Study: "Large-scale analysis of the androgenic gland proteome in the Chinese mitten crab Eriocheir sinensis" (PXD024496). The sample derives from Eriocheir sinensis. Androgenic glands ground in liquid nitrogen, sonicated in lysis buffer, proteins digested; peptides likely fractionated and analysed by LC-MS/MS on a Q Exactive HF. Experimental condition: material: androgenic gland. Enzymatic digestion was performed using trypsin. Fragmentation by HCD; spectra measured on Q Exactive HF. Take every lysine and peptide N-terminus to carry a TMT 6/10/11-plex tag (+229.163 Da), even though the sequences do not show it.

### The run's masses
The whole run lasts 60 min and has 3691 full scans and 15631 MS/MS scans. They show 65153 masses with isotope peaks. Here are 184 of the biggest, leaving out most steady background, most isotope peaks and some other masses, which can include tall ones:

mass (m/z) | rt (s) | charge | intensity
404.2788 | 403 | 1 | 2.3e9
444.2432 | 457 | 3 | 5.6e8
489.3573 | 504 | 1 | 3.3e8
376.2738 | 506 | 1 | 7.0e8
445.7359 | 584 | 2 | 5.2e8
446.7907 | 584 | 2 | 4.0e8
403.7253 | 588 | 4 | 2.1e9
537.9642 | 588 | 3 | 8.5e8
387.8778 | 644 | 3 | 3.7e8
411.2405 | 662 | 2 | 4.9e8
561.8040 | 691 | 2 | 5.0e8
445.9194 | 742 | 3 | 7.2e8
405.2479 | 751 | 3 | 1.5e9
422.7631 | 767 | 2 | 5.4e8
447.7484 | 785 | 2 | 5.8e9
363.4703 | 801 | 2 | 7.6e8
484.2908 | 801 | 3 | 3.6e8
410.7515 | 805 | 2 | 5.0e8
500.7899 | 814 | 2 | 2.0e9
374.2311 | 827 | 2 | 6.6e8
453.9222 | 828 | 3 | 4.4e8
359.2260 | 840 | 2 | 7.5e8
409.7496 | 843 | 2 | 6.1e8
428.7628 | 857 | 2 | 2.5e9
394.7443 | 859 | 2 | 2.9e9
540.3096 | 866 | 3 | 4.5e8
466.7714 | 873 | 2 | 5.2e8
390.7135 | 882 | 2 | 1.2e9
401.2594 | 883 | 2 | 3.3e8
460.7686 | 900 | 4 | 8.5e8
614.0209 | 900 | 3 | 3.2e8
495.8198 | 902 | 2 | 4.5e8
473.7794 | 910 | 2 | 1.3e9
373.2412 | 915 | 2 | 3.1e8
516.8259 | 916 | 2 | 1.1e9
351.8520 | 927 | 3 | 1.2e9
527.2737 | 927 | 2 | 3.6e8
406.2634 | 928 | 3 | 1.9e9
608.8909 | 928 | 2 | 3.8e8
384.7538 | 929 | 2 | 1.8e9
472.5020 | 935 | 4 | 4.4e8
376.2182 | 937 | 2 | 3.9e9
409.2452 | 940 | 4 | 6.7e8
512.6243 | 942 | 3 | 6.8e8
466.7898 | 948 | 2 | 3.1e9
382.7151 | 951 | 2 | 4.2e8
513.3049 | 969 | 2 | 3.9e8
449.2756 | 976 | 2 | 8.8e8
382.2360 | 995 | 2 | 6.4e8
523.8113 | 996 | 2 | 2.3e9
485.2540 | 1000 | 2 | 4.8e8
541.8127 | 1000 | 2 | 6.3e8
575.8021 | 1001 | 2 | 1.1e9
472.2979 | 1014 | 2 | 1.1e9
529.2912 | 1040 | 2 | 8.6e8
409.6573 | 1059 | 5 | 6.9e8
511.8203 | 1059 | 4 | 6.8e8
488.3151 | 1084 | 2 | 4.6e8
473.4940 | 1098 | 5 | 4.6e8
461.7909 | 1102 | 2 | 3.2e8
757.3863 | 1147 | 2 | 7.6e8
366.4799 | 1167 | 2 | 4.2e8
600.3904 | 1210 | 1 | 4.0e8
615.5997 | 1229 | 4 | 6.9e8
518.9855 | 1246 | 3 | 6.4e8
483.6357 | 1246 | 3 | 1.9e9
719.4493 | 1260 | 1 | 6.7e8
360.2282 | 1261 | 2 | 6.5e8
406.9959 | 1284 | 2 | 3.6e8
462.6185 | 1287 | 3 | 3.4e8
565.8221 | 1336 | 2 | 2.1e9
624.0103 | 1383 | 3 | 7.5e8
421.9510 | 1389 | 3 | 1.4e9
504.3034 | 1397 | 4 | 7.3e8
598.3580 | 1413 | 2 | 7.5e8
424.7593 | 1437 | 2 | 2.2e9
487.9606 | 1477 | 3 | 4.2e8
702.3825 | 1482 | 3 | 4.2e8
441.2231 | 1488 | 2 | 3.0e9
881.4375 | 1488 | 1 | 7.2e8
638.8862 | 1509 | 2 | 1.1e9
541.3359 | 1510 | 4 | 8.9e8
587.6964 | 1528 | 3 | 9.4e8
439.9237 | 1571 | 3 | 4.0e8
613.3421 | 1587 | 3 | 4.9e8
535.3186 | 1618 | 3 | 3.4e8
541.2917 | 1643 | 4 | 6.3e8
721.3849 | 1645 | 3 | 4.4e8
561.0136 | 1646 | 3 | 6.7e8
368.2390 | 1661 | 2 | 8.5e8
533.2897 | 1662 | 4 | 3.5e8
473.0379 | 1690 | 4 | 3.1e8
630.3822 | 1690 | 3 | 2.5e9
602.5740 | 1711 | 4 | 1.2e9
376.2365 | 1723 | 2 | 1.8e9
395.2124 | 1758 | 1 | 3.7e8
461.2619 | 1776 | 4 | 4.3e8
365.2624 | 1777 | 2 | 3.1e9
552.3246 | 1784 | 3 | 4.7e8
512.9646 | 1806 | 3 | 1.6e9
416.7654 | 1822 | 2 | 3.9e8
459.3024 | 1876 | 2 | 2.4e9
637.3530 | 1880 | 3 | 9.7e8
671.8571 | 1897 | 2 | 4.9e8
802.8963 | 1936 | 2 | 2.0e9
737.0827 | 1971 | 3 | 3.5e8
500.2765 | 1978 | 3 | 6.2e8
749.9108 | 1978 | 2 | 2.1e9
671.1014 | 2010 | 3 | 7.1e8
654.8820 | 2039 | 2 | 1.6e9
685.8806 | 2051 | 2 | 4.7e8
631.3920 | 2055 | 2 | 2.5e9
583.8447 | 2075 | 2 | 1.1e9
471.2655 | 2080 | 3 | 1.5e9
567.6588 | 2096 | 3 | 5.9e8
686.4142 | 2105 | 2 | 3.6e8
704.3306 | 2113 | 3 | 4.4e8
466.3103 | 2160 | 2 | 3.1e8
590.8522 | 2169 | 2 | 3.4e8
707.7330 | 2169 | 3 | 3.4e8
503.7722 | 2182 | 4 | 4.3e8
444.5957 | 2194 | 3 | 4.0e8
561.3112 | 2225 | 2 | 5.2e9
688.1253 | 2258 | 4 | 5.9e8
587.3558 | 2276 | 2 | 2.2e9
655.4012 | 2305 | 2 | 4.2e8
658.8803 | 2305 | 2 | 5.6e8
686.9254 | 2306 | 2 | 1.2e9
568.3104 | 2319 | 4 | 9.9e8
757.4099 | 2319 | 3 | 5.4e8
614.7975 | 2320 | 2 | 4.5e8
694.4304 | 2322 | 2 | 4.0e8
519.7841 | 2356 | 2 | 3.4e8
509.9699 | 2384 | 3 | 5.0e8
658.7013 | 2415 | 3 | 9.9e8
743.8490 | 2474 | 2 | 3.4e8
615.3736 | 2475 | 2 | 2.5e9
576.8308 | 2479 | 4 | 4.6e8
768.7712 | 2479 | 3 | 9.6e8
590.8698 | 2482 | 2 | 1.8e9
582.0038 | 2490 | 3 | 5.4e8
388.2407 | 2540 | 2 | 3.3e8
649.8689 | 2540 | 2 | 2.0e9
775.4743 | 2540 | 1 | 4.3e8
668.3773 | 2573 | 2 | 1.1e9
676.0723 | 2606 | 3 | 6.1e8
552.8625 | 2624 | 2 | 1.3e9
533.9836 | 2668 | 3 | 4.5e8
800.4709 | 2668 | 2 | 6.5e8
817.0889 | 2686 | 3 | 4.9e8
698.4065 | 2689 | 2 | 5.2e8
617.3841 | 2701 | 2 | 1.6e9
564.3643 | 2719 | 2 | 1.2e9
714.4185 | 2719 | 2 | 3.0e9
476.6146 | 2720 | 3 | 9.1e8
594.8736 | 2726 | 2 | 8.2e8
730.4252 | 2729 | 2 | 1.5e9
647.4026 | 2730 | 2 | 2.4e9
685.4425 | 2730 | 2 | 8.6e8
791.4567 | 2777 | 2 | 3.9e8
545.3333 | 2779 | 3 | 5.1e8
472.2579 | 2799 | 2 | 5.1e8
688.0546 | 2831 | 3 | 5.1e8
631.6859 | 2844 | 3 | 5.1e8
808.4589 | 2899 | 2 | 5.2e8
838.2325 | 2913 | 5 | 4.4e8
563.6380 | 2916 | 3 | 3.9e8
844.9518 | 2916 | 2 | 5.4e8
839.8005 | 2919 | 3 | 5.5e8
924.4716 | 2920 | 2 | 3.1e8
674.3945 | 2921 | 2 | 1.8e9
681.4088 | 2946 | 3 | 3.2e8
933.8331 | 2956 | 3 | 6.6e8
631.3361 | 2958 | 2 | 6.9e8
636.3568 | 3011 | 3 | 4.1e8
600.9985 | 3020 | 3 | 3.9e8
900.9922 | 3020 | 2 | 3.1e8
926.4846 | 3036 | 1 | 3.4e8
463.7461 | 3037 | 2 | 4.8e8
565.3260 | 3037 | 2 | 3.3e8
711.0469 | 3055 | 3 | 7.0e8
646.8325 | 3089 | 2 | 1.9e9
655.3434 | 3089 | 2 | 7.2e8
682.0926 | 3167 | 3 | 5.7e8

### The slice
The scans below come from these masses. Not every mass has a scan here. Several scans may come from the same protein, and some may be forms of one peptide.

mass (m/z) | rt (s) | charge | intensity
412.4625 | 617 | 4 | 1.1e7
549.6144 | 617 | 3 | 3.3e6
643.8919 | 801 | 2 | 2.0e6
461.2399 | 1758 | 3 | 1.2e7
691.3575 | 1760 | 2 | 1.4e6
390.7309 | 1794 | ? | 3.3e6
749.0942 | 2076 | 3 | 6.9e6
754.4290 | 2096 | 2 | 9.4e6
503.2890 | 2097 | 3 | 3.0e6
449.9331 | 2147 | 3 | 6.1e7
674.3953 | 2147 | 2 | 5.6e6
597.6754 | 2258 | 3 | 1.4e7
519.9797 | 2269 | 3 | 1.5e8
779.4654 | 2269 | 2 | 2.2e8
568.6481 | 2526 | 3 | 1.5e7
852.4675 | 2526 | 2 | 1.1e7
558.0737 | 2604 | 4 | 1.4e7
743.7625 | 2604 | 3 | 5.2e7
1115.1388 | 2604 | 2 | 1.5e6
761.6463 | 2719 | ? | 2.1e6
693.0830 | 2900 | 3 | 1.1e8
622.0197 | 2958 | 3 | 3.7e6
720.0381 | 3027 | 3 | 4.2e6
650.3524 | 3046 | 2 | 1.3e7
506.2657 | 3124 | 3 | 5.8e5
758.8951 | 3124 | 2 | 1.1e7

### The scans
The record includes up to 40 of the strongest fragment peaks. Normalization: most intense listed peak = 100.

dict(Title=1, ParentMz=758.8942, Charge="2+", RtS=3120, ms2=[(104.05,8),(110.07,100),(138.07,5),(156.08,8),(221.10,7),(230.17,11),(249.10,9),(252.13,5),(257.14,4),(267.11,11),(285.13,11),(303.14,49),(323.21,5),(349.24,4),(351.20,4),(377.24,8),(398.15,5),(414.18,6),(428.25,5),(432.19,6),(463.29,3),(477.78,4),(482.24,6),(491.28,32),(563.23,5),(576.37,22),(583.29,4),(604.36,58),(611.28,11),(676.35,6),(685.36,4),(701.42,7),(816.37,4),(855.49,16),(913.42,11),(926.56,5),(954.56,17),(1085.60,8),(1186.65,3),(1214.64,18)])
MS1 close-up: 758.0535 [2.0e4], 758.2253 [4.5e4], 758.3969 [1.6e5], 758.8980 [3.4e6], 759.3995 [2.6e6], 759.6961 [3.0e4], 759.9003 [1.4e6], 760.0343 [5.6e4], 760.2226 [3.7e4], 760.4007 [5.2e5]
Candidate: FNLPPGVMEHF (confidence 99%)
Protein: Hemocyanin subunit 1 (A0A8K1X2Y2, Eriocheir sinensis)
Interpreted peaks:
| m/z | ion |
|---|---|
| 104.05 | M immonium |
| 110.07 | H immonium |
| 230.17 | whole tag |
| 249.10 | EH-H2O internal |
| 252.13 | PPG internal |
| 267.11 | EH internal |
| 285.13 | y2-H2O |
| 303.14 | y2 |
| 349.24 | a1 |
| 351.20 | PPGV internal |
| 377.24 | b1 |
| 398.15 | MEH internal |
| 414.18 | y3-H2O |
| 432.19 | y3 |
| 463.29 | a2 |
| 482.24 | PPGVM internal |
| 491.28 | b2 |
| 563.23 | y4 |
| 576.37 | a3 |
| 604.36 | b3 |
| 611.28 | PPGVME internal |
| 676.35 | b10^2 |
| 701.42 | b4 |
| 816.37 | y7 |
| 855.49 | b6 |
| 913.42 | y8 |
| 926.56 | a7 |
| 954.56 | b7 |
| 1085.60 | b8 |
| 1186.65 | a9 |
| 1214.64 | b9 |

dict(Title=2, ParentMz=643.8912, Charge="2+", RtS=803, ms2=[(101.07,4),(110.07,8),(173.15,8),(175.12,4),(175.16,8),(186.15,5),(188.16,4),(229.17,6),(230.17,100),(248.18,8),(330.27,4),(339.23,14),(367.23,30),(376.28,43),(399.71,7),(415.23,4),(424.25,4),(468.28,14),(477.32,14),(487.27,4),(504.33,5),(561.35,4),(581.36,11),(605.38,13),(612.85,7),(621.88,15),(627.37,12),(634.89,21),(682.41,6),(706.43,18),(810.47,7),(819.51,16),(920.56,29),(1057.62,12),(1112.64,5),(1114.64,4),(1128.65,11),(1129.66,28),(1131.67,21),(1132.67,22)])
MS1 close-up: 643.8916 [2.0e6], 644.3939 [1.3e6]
Candidate: no peptide assigned

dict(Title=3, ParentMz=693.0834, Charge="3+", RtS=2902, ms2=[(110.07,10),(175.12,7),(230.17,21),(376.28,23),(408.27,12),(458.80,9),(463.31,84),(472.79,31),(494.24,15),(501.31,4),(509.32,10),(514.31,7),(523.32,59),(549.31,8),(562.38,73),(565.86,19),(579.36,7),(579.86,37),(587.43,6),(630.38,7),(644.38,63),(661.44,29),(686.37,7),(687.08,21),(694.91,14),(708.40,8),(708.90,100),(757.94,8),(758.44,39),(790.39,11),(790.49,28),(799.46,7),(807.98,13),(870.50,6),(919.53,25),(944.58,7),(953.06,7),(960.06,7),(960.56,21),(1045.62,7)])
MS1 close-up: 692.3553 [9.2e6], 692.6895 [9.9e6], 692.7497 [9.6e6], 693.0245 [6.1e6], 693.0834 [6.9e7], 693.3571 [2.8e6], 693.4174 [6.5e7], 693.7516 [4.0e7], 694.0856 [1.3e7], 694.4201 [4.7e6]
Candidate: EN[+0.9840]KITITNDKGR (confidence 25%) or something unlisted (confidence 75%)
Protein: Heat shock 70 kDa protein cognate 4 (HSP70, B5AMI7, Eriocheir sinensis), if the peptide is right
Interpreted peaks:
| m/z | ion |
|---|---|
| 175.12 | y1 |
| 230.17 | whole tag |
| 472.79 | b4^2 |
| 514.31 | b5-H2O^2 |
| 523.32 | b5^2 |
| 579.86 | b6^2 |
| 630.38 | b7^2 |
| 687.08 | precursor-H2O^3 |
| 944.58 | b4 |
| 1045.62 | b5 |

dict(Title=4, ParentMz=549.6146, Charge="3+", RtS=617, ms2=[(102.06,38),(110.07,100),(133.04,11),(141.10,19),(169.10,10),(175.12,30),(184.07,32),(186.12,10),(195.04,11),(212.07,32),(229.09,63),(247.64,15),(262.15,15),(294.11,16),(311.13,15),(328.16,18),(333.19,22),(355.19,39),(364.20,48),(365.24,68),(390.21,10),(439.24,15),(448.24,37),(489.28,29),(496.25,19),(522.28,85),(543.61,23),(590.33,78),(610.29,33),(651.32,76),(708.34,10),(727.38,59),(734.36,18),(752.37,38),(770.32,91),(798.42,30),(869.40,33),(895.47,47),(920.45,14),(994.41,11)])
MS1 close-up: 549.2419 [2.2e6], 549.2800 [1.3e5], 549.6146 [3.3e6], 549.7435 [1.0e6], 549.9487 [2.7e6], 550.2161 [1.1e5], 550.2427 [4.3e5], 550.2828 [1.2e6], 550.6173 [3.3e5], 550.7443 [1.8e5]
Candidate: YEETPAHTVNTR (confidence 99%)
Protein: Peroxiredoxin-5 (Prx5, A0A7G3WD94, Eriocheir sinensis)
Interpreted peaks:
| m/z | ion |
|---|---|
| 102.06 | E immonium |
| 110.07 | H immonium |
| 141.10 | PA-CO internal |
| 169.10 | PA internal |
| 175.12 | y1 |
| 355.19 | y6-H2O^2 |
| 364.20 | y6^2 |
| 365.24 | a1 |
| 390.21 | y3 |
| 439.24 | y8-H2O^2 |
| 448.24 | y8^2 |
| 489.28 | y4 |
| 522.28 | b2 |
| 543.61 | precursor-H2O^3 |
| 590.33 | y5 |
| 651.32 | b3 |
| 727.38 | y6 |
| 734.36 | b4-H2O |
| 752.37 | b4 |
| 798.42 | y7 |
| 895.47 | y8 |
| 920.45 | b6 |

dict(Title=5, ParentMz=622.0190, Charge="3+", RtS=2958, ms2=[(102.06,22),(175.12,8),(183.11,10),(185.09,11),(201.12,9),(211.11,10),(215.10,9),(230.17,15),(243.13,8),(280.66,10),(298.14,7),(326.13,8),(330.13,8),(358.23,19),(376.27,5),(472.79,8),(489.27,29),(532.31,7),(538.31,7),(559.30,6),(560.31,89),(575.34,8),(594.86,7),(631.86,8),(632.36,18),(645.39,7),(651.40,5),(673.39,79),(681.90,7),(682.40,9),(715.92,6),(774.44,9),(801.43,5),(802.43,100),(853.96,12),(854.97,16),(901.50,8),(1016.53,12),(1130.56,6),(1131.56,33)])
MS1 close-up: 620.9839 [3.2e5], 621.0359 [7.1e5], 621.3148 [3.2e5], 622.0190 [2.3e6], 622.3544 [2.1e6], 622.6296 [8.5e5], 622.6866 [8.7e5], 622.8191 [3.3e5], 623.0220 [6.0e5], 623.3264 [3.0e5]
Candidate: EKVEMILEQMR (confidence 90%)
Protein: 26S proteamsome non-ATPase subunit 12 (A0A1P8VFQ2, Eriocheir sinensis)
Interpreted peaks:
| m/z | ion |
|---|---|
| 102.06 | E immonium |
| 175.12 | y1 |
| 230.17 | whole tag |
| 472.79 | b4^2 |
| 538.31 | b5^2 |
| 594.86 | b6^2 |
| 651.40 | b7^2 |
| 715.92 | b8^2 |
| 1130.56 | y9-H2O |
| 1131.56 | y9-NH3 |

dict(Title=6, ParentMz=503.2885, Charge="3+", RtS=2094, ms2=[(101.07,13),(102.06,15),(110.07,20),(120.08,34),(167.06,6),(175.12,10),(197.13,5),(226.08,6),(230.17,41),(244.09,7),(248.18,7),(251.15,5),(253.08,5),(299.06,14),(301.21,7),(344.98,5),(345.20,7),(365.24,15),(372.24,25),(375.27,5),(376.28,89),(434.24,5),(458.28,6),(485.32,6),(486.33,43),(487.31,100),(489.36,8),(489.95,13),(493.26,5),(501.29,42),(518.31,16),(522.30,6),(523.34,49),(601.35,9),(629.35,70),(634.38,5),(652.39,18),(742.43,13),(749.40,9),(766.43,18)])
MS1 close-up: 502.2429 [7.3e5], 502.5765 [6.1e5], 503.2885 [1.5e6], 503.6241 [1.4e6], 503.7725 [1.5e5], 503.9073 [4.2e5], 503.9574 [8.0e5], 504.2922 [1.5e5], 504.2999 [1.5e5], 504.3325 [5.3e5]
Candidate: AAEQLNEFK (confidence 99%)
Protein: Catalase (I6LKQ4, Eriocheir sinensis)
Interpreted peaks:
| m/z | ion |
|---|---|
| 101.07 | Q immonium |
| 102.06 | E immonium |
| 120.08 | F immonium |
| 226.08 | NE-H2O internal |
| 230.17 | whole tag |
| 244.09 | NE internal |
| 301.21 | b1 |
| 372.24 | b2 |
| 376.28 | y1 |
| 501.29 | b3 |
| 523.34 | y2 |
| 601.35 | a4 |
| 629.35 | b4 |
| 634.38 | y3-H2O |
| 652.39 | y3 |
| 742.43 | b5 |
| 749.40 | y4-NH3 |
| 766.43 | y4 |

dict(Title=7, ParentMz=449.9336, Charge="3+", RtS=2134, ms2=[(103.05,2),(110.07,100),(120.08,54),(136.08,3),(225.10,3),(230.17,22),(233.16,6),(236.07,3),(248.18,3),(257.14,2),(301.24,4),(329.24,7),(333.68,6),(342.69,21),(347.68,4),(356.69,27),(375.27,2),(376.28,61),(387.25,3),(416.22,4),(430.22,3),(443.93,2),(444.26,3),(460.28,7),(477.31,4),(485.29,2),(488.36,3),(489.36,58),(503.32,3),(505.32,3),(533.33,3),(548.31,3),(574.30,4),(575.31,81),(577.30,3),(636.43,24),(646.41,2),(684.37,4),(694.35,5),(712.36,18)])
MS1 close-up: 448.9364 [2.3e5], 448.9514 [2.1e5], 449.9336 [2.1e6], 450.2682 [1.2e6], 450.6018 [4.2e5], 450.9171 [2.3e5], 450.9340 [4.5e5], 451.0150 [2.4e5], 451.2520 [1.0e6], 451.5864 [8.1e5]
Candidate: VMDHFIK (confidence 99%)
Protein: Heat shock protein 70 (HSP70, A0AAF0Z394, Eriocheir sinensis)
Interpreted peaks:
| m/z | ion |
|---|---|
| 110.07 | H immonium |
| 120.08 | F immonium |
| 230.17 | whole tag |
| 301.24 | a1 |
| 329.24 | b1 |
| 347.68 | b4-H2O^2 |
| 356.69 | b4^2 |
| 376.28 | y1 |
| 387.25 | y4^2 |
| 430.22 | b5^2 |
| 443.93 | precursor-H2O^3 |
| 444.26 | precursor-H2O^3 isotope |
| 460.28 | b2 |
| 489.36 | y2 |
| 575.31 | b3 |
| 636.43 | y3 |
| 684.37 | a4 |
| 694.35 | b4-H2O |
| 712.36 | b4 |

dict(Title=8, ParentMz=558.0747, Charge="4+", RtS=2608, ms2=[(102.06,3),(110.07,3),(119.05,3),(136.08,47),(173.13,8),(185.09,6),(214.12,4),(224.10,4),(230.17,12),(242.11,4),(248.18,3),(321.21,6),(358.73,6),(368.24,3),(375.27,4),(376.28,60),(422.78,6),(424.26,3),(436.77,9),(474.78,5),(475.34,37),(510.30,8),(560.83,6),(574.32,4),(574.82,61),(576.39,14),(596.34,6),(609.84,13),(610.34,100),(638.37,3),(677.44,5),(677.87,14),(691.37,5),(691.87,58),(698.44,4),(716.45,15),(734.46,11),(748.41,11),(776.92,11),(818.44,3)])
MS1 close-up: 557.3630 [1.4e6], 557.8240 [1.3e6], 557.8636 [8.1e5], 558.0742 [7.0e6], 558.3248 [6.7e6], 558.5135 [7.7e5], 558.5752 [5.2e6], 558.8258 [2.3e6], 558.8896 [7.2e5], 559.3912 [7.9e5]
Candidate: MKETAEAYLGTTVK (confidence 99%)
Protein: Heat shock 70 kDa protein cognate 4 (HSP70, B5AMI7, Eriocheir sinensis)
Interpreted peaks:
| m/z | ion |
|---|---|
| 102.06 | E immonium |
| 136.08 | Y immonium |
| 230.17 | whole tag |
| 358.73 | y5-H2O^2 |
| 376.28 | y1 |
| 424.26 | b3^2 |
| 474.78 | b4^2 |
| 475.34 | y2 |
| 510.30 | b5^2 |
| 574.82 | b6^2 |
| 576.39 | y3 |
| 610.34 | b7^2 |
| 677.44 | y4 |
| 691.87 | b8^2 |
| 716.45 | y5-H2O |
| 734.46 | y5 |
| 748.41 | b9^2 |
| 776.92 | b10^2 |
| 818.44 | b11-H2O^2 |

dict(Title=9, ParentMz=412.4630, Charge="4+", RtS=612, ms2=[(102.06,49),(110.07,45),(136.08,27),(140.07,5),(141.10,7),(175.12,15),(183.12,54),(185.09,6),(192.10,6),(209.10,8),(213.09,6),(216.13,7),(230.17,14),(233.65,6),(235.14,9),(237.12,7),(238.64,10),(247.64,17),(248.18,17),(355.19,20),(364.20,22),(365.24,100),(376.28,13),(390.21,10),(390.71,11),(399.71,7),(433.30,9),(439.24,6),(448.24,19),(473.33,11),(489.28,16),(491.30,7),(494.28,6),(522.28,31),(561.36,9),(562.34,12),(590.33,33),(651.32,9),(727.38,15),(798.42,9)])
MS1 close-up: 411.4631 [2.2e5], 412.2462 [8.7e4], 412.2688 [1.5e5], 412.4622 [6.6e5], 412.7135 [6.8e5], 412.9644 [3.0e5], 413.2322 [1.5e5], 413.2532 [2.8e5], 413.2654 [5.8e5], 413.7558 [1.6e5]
Same neutral mass as scan 4, at another charge and at about the same time. Recurring here: scan 4's y1, y3, y4, y5, y6, y6^2, y7 and y8^2.
Candidate: YEETPAHTVNTR (confidence 99%)
Protein: Peroxiredoxin-5 (Prx5, A0A7G3WD94, Eriocheir sinensis)
Interpreted peaks:
| m/z | ion |
|---|---|
| 102.06 | E immonium |
| 110.07 | H immonium |
| 136.08 | Y immonium |
| 175.12 | y1 |
| 209.10 | AH internal |
| 230.17 | whole tag |
| 355.19 | y6-H2O^2 |
| 364.20 | y6^2 |
| 365.24 | a1 |
| 390.21 | y3 |
| 390.71 | y7-H2O^2 |
| 399.71 | y7^2 |
| 439.24 | y8-H2O^2 |
| 448.24 | y8^2 |
| 489.28 | y4 |
| 494.28 | a2 |
| 522.28 | b2 |
| 590.33 | y5 |
| 651.32 | b3 |
| 727.38 | y6 |
| 798.42 | y7 |

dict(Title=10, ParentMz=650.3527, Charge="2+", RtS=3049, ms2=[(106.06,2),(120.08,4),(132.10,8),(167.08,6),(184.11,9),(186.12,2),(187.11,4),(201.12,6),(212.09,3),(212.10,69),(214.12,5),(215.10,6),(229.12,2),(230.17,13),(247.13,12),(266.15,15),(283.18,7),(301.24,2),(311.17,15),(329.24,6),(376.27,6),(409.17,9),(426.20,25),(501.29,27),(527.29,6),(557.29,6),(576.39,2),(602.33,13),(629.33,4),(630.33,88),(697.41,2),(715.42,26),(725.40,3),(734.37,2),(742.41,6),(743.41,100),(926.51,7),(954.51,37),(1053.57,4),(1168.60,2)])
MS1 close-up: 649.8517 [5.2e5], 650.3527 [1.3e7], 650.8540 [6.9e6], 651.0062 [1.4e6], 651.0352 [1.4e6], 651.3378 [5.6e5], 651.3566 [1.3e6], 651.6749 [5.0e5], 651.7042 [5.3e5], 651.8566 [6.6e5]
Candidate: VGDELPNVDL (confidence 99%)
Protein: Peroxiredoxin-5 (Prx5, A0A7G3WD94, Eriocheir sinensis)
Interpreted peaks:
| m/z | ion |
|---|---|
| 132.10 | y1 |
| 184.11 | PN-CO internal |
| 186.12 | NV-CO internal |
| 187.11 | VD-CO internal |
| 212.10 | PN internal |
| 214.12 | NV internal |
| 215.10 | VD internal |
| 229.12 | y2-H2O |
| 230.17 | whole tag |
| 247.13 | y2 |
| 301.24 | a1 |
| 311.17 | PNV internal |
| 329.24 | b1 |
| 426.20 | PNVD internal |
| 501.29 | b3 |
| 557.29 | y5 |
| 602.33 | a4 |
| 630.33 | b4 |
| 715.42 | a5 |
| 725.40 | b5-H2O |
| 743.41 | b5 |
| 926.51 | a7 |
| 954.51 | b7 |
| 1053.57 | b8 |
| 1168.60 | b9 |

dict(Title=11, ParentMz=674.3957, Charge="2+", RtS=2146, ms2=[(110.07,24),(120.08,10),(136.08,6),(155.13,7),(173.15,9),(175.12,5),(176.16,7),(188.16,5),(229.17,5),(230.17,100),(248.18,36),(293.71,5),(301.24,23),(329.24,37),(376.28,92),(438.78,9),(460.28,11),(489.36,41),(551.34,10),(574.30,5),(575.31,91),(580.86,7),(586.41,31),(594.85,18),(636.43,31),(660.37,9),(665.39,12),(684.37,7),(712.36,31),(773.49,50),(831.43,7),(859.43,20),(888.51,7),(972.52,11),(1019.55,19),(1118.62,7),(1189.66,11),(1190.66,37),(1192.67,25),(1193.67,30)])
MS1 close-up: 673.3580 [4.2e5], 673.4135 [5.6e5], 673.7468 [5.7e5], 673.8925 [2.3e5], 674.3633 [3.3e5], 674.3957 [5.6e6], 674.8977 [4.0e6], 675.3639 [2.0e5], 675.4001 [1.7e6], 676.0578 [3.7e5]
Same neutral mass as scan 7, at another charge and at about the same time. The peaks in common include scan 7's b1, b2, b3, b4, y1, y2 and y3.
Candidate: VMDHFIK (confidence 98%)
Protein: Heat shock protein 70 (HSP70, A0AAF0Z394, Eriocheir sinensis)
Interpreted peaks:
| m/z | ion |
|---|---|
| 110.07 | H immonium |
| 120.08 | F immonium |
| 230.17 | whole tag |
| 301.24 | a1 |
| 329.24 | b1 |
| 376.28 | y1 |
| 460.28 | b2 |
| 489.36 | y2 |
| 575.31 | b3 |
| 636.43 | y3 |
| 665.39 | precursor-H2O^2 |
| 684.37 | a4 |
| 712.36 | b4 |
| 773.49 | y4 |
| 831.43 | a5 |
| 859.43 | b5 |
| 888.51 | y5 |
| 972.52 | b6 |
| 1019.55 | y6 |

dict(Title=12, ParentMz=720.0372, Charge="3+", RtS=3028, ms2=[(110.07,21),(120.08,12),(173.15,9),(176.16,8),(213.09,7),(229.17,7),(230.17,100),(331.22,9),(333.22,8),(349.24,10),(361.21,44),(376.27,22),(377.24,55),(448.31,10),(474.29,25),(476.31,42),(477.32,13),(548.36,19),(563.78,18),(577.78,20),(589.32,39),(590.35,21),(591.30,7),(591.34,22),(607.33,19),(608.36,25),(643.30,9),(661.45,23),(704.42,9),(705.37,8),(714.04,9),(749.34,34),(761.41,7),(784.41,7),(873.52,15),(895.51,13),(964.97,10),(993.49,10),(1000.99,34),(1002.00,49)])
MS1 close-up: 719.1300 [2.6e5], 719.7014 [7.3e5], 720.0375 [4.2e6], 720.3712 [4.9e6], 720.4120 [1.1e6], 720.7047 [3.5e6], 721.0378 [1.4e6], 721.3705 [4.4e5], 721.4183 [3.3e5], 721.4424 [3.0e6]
Candidate: unknown

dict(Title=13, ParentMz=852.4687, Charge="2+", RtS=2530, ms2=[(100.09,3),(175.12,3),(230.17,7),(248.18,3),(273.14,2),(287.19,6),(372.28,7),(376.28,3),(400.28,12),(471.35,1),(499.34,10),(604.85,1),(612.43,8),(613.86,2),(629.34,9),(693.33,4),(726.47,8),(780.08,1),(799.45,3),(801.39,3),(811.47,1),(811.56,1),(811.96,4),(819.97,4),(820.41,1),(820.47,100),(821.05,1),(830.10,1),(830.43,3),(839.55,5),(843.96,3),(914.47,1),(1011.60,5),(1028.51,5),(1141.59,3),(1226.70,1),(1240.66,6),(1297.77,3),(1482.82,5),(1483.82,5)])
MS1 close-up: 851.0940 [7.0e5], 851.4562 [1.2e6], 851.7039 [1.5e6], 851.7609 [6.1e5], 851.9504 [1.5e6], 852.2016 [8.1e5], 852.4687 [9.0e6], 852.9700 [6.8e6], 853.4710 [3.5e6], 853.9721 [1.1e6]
Candidate: GIVINIGDNTVM[+15.9949]GR (confidence 99%)
Protein: Sodium/potassium-transporting ATPase subunit alpha (R4VGQ9, Eriocheir sinensis)
Interpreted peaks:
| m/z | ion |
|---|---|
| 175.12 | y1 |
| 230.17 | whole tag |
| 287.19 | b1 |
| 372.28 | a2 |
| 400.28 | b2 |
| 471.35 | a3 |
| 499.34 | b3 |
| 612.43 | b4 |
| 629.34 | y6-CH4SO |
| 693.33 | y6 |
| 726.47 | b5 |
| 801.39 | y8-CH4SO |
| 811.56 | a6 |
| 820.47 | precursor-CH4SO^2 |
| 839.55 | b6 |
| 843.96 | precursor-NH3^2 |
| 914.47 | y9-CH4SO |
| 1011.60 | b8 |
| 1028.51 | y10-CH4SO |
| 1141.59 | y11-CH4SO |
| 1226.70 | b10 |
| 1240.66 | y12-CH4SO |

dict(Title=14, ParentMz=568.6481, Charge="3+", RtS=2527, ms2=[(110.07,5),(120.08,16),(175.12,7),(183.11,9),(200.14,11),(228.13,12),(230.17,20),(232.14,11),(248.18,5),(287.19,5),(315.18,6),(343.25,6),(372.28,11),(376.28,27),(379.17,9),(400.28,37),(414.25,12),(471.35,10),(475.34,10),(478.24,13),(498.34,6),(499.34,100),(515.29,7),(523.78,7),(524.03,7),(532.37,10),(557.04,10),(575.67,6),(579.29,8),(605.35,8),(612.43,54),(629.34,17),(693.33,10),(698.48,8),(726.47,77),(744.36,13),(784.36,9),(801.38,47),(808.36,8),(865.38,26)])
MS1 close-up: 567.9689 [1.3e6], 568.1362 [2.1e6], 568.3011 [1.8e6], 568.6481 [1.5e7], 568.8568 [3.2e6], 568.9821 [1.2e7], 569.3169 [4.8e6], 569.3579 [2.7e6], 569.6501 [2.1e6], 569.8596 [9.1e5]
The same neutral mass as scan 13, in a different charge state and at about the same time. The peaks in common include that scan's b1, b2, b3, b4, b5, y1 and y6.
Candidate: GIVINIGDNTVM[+15.9949]GR (confidence 99%)
Protein: Sodium/potassium-transporting ATPase subunit alpha (R4VGQ9, Eriocheir sinensis)
Interpreted peaks:
| m/z | ion |
|---|---|
| 175.12 | y1 |
| 200.14 | IN-CO internal |
| 228.13 | IN internal |
| 230.17 | whole tag |
| 232.14 | y2 |
| 287.19 | b1 |
| 315.18 | y3-CH4SO |
| 372.28 | a2 |
| 379.17 | y3 |
| 400.28 | b2 |
| 414.25 | y4-CH4SO |
| 471.35 | a3 |
| 478.24 | y4 |
| 499.34 | b3 |
| 515.29 | y5-CH4SO |
| 579.29 | y5 |
| 612.43 | b4 |
| 629.34 | y6-CH4SO |
| 693.33 | y6 |
| 698.48 | a5 |
| 726.47 | b5 |
| 744.36 | y7-CH4SO |
| 801.38 | y8-CH4SO |
| 808.36 | y7 |
| 865.38 | y8 |

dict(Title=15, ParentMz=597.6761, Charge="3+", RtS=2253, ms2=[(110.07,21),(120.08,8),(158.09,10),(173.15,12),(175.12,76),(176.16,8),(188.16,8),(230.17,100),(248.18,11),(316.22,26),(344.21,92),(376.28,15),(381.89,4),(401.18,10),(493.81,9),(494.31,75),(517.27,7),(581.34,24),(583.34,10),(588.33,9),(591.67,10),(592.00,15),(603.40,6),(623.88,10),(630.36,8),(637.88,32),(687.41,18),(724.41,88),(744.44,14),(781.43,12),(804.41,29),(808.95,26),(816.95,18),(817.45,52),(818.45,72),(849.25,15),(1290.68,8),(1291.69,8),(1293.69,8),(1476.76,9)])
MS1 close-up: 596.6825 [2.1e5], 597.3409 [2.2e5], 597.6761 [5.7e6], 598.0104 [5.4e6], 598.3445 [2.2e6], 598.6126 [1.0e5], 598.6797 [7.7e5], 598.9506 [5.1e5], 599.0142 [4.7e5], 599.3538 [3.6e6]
Candidate: NPFTDKLVNER (confidence 99%)
Protein: Sodium/potassium-transporting ATPase subunit alpha (R4VGQ9, Eriocheir sinensis)
Interpreted peaks:
| m/z | ion |
|---|---|
| 120.08 | F immonium |
| 158.09 | y1-NH3 |
| 175.12 | y1 |
| 230.17 | whole tag |
| 316.22 | a1 |
| 344.21 | b1 |
| 401.18 | y3-NH3 |
| 494.31 | y6^2 |
| 517.27 | y4 |
| 581.34 | b6^2 |
| 588.33 | b3 |
| 591.67 | precursor-H2O^3 |
| 592.00 | precursor-NH3^3 |
| 630.36 | y5 |
| 637.88 | b7^2 |
| 687.41 | b8^2 |
| 724.41 | y10^2 |
| 744.44 | b9^2 |
| 804.41 | b5 |
| 808.95 | b10^2 |

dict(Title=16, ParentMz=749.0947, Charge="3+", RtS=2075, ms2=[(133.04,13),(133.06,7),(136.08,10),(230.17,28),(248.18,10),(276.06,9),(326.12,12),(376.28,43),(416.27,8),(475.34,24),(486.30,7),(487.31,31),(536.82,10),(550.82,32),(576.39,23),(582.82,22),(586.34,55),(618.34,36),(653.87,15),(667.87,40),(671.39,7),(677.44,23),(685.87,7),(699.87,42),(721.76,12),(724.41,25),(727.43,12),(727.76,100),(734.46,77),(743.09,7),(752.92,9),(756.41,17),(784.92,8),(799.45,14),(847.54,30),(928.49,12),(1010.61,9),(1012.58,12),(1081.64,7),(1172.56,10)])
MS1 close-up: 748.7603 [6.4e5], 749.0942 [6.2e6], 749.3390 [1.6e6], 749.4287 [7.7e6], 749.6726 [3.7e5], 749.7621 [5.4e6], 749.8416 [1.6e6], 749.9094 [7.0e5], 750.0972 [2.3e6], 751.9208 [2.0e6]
Against scan 8, the neutral mass is about 15.99 Da heavier. Shared peaks include that scan's y1, y2, y3 and y4. Moved by the same mass, divided by the ion's charge: scan 8's b6^2 to 582.82, b7^2 to 618.34, b8^2 to 699.87, b9^2 to 756.41, b10^2 to 784.92.
Candidate: M[+15.9949]KETAEAYLGTTVK (confidence 99%)
Protein: Heat shock 70 kDa protein cognate 4 (HSP70, B5AMI7, Eriocheir sinensis)
Interpreted peaks:
| m/z | ion |
|---|---|
| 136.08 | Y immonium |
| 230.17 | whole tag |
| 376.28 | y1 |
| 475.34 | y2 |
| 487.31 | KE internal |
| 576.39 | y3 |
| 582.82 | b6^2 |
| 618.34 | b7^2 |
| 677.44 | y4 |
| 699.87 | b8^2 |
| 727.76 | precursor-CH4SO^3 |
| 734.46 | b2 |
| 743.09 | precursor-H2O^3 |
| 756.41 | b9^2 |
| 784.92 | b10^2 |
| 847.54 | y6 |
| 1010.61 | y7 |
| 1081.64 | y8 |

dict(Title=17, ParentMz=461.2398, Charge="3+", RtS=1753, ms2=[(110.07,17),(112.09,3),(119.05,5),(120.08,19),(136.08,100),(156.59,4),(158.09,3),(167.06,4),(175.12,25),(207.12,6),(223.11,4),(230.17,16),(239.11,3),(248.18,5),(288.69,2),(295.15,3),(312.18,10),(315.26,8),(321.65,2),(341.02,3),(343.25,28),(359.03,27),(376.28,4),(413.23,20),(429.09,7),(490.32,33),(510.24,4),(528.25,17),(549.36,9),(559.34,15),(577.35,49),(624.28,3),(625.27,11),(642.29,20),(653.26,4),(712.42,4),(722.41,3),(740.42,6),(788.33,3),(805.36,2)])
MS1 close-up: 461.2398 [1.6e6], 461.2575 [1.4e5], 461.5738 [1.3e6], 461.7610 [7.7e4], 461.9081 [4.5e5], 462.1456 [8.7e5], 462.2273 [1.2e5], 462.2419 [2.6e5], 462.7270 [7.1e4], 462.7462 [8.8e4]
Candidate: LFSYNDTHR (confidence 99%)
Protein: Catalase (I6LKQ4, Eriocheir sinensis)
Interpreted peaks:
| m/z | ion |
|---|---|
| 110.07 | H immonium |
| 112.09 | R-NH3 immonium |
| 120.08 | F immonium |
| 136.08 | Y immonium |
| 156.59 | y2^2 |
| 158.09 | y1-NH3 |
| 175.12 | y1 |
| 207.12 | y3^2 |
| 230.17 | whole tag |
| 239.11 | TH internal |
| 295.15 | y2-NH3 |
| 312.18 | y2 |
| 315.26 | a1 |
| 321.65 | y5^2 |
| 343.25 | b1 |
| 413.23 | y3 |
| 490.32 | b2 |
| 510.24 | y4-H2O |
| 528.25 | y4 |
| 549.36 | a3 |
| 559.34 | b3-H2O |
| 577.35 | b3 |
| 624.28 | y5-H2O |
| 625.27 | y5-NH3 |
| 642.29 | y5 |
| 712.42 | a4 |
| 722.41 | b4-H2O |
| 740.42 | b4 |
| 788.33 | y6-NH3 |
| 805.36 | y6 |

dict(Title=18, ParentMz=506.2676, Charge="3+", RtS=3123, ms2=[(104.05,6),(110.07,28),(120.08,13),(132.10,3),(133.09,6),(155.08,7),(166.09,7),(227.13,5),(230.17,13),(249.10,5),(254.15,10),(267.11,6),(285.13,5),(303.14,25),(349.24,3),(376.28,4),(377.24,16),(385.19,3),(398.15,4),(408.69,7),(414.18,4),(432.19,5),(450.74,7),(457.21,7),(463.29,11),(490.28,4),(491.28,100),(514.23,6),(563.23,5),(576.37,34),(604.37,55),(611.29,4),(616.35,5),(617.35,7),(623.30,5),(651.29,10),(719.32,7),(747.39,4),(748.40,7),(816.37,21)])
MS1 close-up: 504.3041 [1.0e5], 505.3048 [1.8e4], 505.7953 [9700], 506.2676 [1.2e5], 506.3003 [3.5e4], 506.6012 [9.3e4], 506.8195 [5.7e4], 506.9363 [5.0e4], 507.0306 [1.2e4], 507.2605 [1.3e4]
The same neutral mass as scan 1, at another charge and at about the same time. Shared peaks include that scan's b1, b2, b3, y2, y3, y4 and y7.
Candidate: FNLPPGVMEHF (confidence 90%)
Protein: Hemocyanin subunit 1 (A0A8K1X2Y2, Eriocheir sinensis)
Interpreted peaks:
| m/z | ion |
|---|---|
| 104.05 | M immonium |
| 110.07 | H immonium |
| 120.08 | F immonium |
| 155.08 | PG internal |
| 166.09 | y1 |
| 230.17 | whole tag |
| 249.10 | EH-H2O internal |
| 254.15 | PGV internal |
| 267.11 | EH internal |
| 285.13 | y2-H2O |
| 303.14 | y2 |
| 349.24 | a1 |
| 377.24 | b1 |
| 385.19 | PGVM internal |
| 398.15 | MEH internal |
| 408.69 | y7^2 |
| 414.18 | y3-H2O |
| 432.19 | y3 |
| 457.21 | y8^2 |
| 463.29 | a2 |
| 491.28 | b2 |
| 514.23 | PGVME internal |
| 563.23 | y4 |
| 576.37 | a3 |
| 604.37 | b3 |
| 611.29 | PPGVME internal |
| 651.29 | PGVMEH internal |
| 719.32 | y6 |
| 816.37 | y7 |

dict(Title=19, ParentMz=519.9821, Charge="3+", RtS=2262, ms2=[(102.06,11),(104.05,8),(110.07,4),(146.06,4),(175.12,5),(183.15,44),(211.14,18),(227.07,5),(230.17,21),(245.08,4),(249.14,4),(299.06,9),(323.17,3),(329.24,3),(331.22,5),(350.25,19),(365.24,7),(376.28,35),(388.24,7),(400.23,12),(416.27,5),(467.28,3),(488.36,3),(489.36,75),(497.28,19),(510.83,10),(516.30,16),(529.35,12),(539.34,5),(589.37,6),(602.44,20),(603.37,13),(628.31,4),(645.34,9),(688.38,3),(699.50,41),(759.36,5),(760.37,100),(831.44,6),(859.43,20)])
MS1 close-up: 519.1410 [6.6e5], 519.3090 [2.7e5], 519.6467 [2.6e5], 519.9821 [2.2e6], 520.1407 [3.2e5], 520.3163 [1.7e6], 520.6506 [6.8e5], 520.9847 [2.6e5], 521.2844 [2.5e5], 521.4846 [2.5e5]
Candidate: TGQEDVPILK (confidence 90%)
Protein: Sodium/potassium-transporting ATPase subunit alpha (R4VGQ9, Eriocheir sinensis)
Interpreted peaks:
| m/z | ion |
|---|---|
| 102.06 | E immonium |
| 183.15 | PI-CO internal |
| 211.14 | PI internal |
| 227.07 | ED-H2O internal |
| 230.17 | whole tag |
| 245.08 | ED internal |
| 331.22 | b1 |
| 350.25 | y4^2 |
| 376.28 | y1 |
| 388.24 | b2 |
| 489.36 | y2 |
| 516.30 | b3 |
| 602.44 | y3 |
| 628.31 | b4-NH3 |
| 645.34 | b4 |
| 699.50 | y4 |
| 760.37 | b5 |
| 831.44 | a6 |
| 859.43 | b6 |

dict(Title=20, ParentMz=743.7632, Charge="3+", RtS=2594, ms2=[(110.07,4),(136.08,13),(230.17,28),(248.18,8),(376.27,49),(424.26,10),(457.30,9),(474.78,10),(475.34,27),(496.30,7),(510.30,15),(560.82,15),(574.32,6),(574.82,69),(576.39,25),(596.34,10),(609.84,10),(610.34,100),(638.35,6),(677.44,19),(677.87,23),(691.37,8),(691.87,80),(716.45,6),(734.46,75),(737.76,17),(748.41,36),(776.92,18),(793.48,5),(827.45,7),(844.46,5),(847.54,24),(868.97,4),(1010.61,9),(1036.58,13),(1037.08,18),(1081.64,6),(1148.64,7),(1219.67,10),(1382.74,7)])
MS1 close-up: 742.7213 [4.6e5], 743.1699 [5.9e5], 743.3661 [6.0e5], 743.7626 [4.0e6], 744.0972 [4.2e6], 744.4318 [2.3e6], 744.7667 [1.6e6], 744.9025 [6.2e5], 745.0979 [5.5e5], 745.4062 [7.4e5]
Same neutral mass as scan 8, at another charge and at about the same time. Shared peaks include scan 8's b8^2, b9^2, b10^2, y1, y2, y3, y4 and y5.
Candidate: MKETAEAYLGTTVK (confidence 99%)
Protein: Heat shock 70 kDa protein cognate 4 (HSP70, B5AMI7, Eriocheir sinensis)
Interpreted peaks:
| m/z | ion |
|---|---|
| 136.08 | Y immonium |
| 230.17 | whole tag |
| 376.27 | y1 |
| 424.26 | b3^2 |
| 474.78 | b4^2 |
| 475.34 | y2 |
| 510.30 | b5^2 |
| 574.82 | b6^2 |
| 576.39 | y3 |
| 610.34 | b7^2 |
| 677.44 | y4 |
| 691.87 | b8^2 |
| 716.45 | y5-H2O |
| 734.46 | y5 |
| 737.76 | precursor-H2O^3 |
| 748.41 | b9^2 |
| 776.92 | b10^2 |
| 827.45 | b11^2 |
| 847.54 | y6 |
| 868.97 | b12-H2O^2 |
| 1010.61 | y7 |
| 1081.64 | y8 |
| 1148.64 | b6 |
| 1219.67 | b7 |
| 1382.74 | b8 |

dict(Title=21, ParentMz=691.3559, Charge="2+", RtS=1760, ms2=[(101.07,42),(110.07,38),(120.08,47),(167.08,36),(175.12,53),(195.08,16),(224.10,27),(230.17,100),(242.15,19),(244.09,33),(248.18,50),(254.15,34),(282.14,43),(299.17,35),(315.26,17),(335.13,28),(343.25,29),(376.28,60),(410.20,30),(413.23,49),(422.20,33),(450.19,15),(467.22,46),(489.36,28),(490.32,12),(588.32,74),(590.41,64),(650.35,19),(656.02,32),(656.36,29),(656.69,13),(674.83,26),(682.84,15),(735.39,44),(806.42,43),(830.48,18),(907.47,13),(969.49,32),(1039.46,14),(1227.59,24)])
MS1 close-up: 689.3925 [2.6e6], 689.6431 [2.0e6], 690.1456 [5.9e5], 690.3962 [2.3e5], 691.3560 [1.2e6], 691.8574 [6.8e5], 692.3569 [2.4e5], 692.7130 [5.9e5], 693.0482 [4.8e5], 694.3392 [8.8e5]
The same neutral mass as scan 17, in a different charge state and at about the same time. Recurring here: that scan's b1, b2, y1 and y3.
Candidate: LFSYNDTHR (confidence 90%)
Protein: Catalase (I6LKQ4, Eriocheir sinensis)
Interpreted peaks:
| m/z | ion |
|---|---|
| 110.07 | H immonium |
| 120.08 | F immonium |
| 175.12 | y1 |
| 230.17 | whole tag |
| 315.26 | a1 |
| 343.25 | b1 |
| 413.23 | y3 |
| 490.32 | b2 |
| 682.84 | precursor-NH3^2 |
| 969.49 | b6 |
| 1039.46 | y8 |

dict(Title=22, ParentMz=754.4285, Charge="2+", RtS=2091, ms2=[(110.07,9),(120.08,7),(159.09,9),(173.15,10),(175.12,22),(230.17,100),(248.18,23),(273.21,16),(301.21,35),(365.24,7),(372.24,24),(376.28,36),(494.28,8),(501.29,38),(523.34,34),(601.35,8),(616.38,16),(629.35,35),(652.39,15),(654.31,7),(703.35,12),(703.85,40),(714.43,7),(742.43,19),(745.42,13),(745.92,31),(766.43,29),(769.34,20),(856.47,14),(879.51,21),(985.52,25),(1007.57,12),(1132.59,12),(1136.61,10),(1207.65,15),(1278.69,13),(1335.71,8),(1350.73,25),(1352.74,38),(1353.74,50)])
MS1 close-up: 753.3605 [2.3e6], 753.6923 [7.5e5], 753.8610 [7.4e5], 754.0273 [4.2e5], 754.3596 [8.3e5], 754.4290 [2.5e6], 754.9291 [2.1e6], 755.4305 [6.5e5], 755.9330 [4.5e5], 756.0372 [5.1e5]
Same neutral mass as scan 6, in a different charge state and at about the same time. Recurring here: that scan's b2, b3, b4, b5, y1, y2, y3 and y4.
Candidate: AAEQLNEFK (confidence 99%)
Protein: Catalase (I6LKQ4, Eriocheir sinensis)
Interpreted peaks:
| m/z | ion |
|---|---|
| 120.08 | F immonium |
| 230.17 | whole tag |
| 273.21 | a1 |
| 301.21 | b1 |
| 372.24 | b2 |
| 376.28 | y1 |
| 501.29 | b3 |
| 523.34 | y2 |
| 601.35 | a4 |
| 629.35 | b4 |
| 652.39 | y3 |
| 714.43 | a5 |
| 742.43 | b5 |
| 745.42 | precursor-H2O^2 |
| 745.92 | precursor-NH3^2 |
| 766.43 | y4 |
| 856.47 | b6 |
| 879.51 | y5 |
| 985.52 | b7 |
| 1007.57 | y6 |
| 1132.59 | b8 |
| 1136.61 | y7 |
| 1207.65 | y8 |

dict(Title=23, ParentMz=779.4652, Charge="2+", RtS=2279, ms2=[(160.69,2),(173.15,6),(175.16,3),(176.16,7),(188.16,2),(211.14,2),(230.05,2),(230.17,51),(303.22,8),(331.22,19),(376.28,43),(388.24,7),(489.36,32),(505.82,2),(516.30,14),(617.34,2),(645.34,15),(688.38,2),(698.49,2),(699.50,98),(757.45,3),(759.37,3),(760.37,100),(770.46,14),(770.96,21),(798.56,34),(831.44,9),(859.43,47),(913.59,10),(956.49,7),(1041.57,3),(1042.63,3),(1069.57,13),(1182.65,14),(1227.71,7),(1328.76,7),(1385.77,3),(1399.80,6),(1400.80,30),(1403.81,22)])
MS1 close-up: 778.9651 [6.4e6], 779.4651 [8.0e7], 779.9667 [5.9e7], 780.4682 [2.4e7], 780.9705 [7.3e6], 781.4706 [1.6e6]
The same neutral mass as scan 19, at another charge and at about the same time. Recurring here: scan 19's b2, b3, b4, b5, b6, y1, y2 and y4.
Candidate: TGQEDVPILK (confidence 99%)
Protein: Sodium/potassium-transporting ATPase subunit alpha (R4VGQ9, Eriocheir sinensis)
Interpreted peaks:
| m/z | ion |
|---|---|
| 211.14 | PI internal |
| 230.17 | whole tag |
| 303.22 | a1 |
| 331.22 | b1 |
| 376.28 | y1 |
| 388.24 | b2 |
| 489.36 | y2 |
| 516.30 | b3 |
| 617.34 | a4 |
| 645.34 | b4 |
| 699.50 | y4 |
| 760.37 | b5 |
| 770.46 | precursor-H2O^2 |
| 770.96 | precursor-NH3^2 |
| 798.56 | y5 |
| 831.44 | a6 |
| 859.43 | b6 |
| 913.59 | y6 |
| 956.49 | b7 |
| 1041.57 | a8 |
| 1042.63 | y7 |
| 1069.57 | b8 |
| 1182.65 | b9 |
| 1227.71 | y9 |

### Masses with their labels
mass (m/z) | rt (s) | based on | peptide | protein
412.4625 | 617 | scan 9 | YEETPAHTVNTR | Prx5
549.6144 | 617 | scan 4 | YEETPAHTVNTR | Prx5
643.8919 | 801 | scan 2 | unknown | -
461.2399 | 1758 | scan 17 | LFSYNDTHR | Catalase (I6LKQ4)
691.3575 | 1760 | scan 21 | LFSYNDTHR | Catalase (I6LKQ4)
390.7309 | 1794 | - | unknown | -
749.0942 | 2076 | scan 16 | M[+15.9949]KETAEAYLGTTVK | HSP70
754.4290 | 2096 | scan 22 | AAEQLNEFK | Catalase (I6LKQ4)
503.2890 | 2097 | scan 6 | AAEQLNEFK | Catalase (I6LKQ4)
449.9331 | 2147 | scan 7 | VMDHFIK | HSP70
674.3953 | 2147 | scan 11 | VMDHFIK | HSP70
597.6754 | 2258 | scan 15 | NPFTDKLVNER | Sodium/potassium-transporting ATPase subunit alpha (R4VGQ9)
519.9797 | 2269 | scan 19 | TGQEDVPILK | Sodium/potassium-transporting ATPase subunit alpha (R4VGQ9)
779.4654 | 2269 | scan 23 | TGQEDVPILK | Sodium/potassium-transporting ATPase subunit alpha (R4VGQ9)
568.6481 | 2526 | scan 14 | GIVINIGDNTVM[+15.9949]GR | Sodium/potassium-transporting ATPase subunit alpha (R4VGQ9)
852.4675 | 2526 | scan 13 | GIVINIGDNTVM[+15.9949]GR | Sodium/potassium-transporting ATPase subunit alpha (R4VGQ9)
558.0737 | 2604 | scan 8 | MKETAEAYLGTTVK | HSP70
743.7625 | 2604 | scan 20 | MKETAEAYLGTTVK | HSP70
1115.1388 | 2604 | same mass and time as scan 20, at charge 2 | MKETAEAYLGTTVK | HSP70
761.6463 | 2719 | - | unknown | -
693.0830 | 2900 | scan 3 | EN[+0.9840]KITITNDKGR (only a guess) | HSP70, if the peptide is right
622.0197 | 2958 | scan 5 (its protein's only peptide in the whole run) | EKVEMILEQMR | 26S proteamsome non-ATPase subunit 12 (A0A1P8VFQ2) (rests on one peptide)
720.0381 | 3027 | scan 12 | unknown | -
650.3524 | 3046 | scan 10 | VGDELPNVDL | Prx5
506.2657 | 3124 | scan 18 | FNLPPGVMEHF | Hemocyanin subunit 1 (A0A8K1X2Y2)
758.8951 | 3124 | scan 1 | FNLPPGVMEHF | Hemocyanin subunit 1 (A0A8K1X2Y2)

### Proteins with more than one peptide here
- Scans 4, 9 and 10: 2 peptides of Peroxiredoxin-5 (Prx5, A0A7G3WD94, Eriocheir sinensis). These scans cover residues 30-51 of its 183 residues.
- Scans 6, 17, 21 and 22: 2 peptides of Catalase (I6LKQ4, Eriocheir sinensis). These scans cover residues 6-14 and 351-359 of its 513 residues.
- Scans 13, 14, 15, 19 and 23: 3 peptides of Sodium/potassium-transporting ATPase subunit alpha (R4VGQ9, Eriocheir sinensis). These scans cover residues 270-283, 449-458 and 852-862 of its 1037 residues.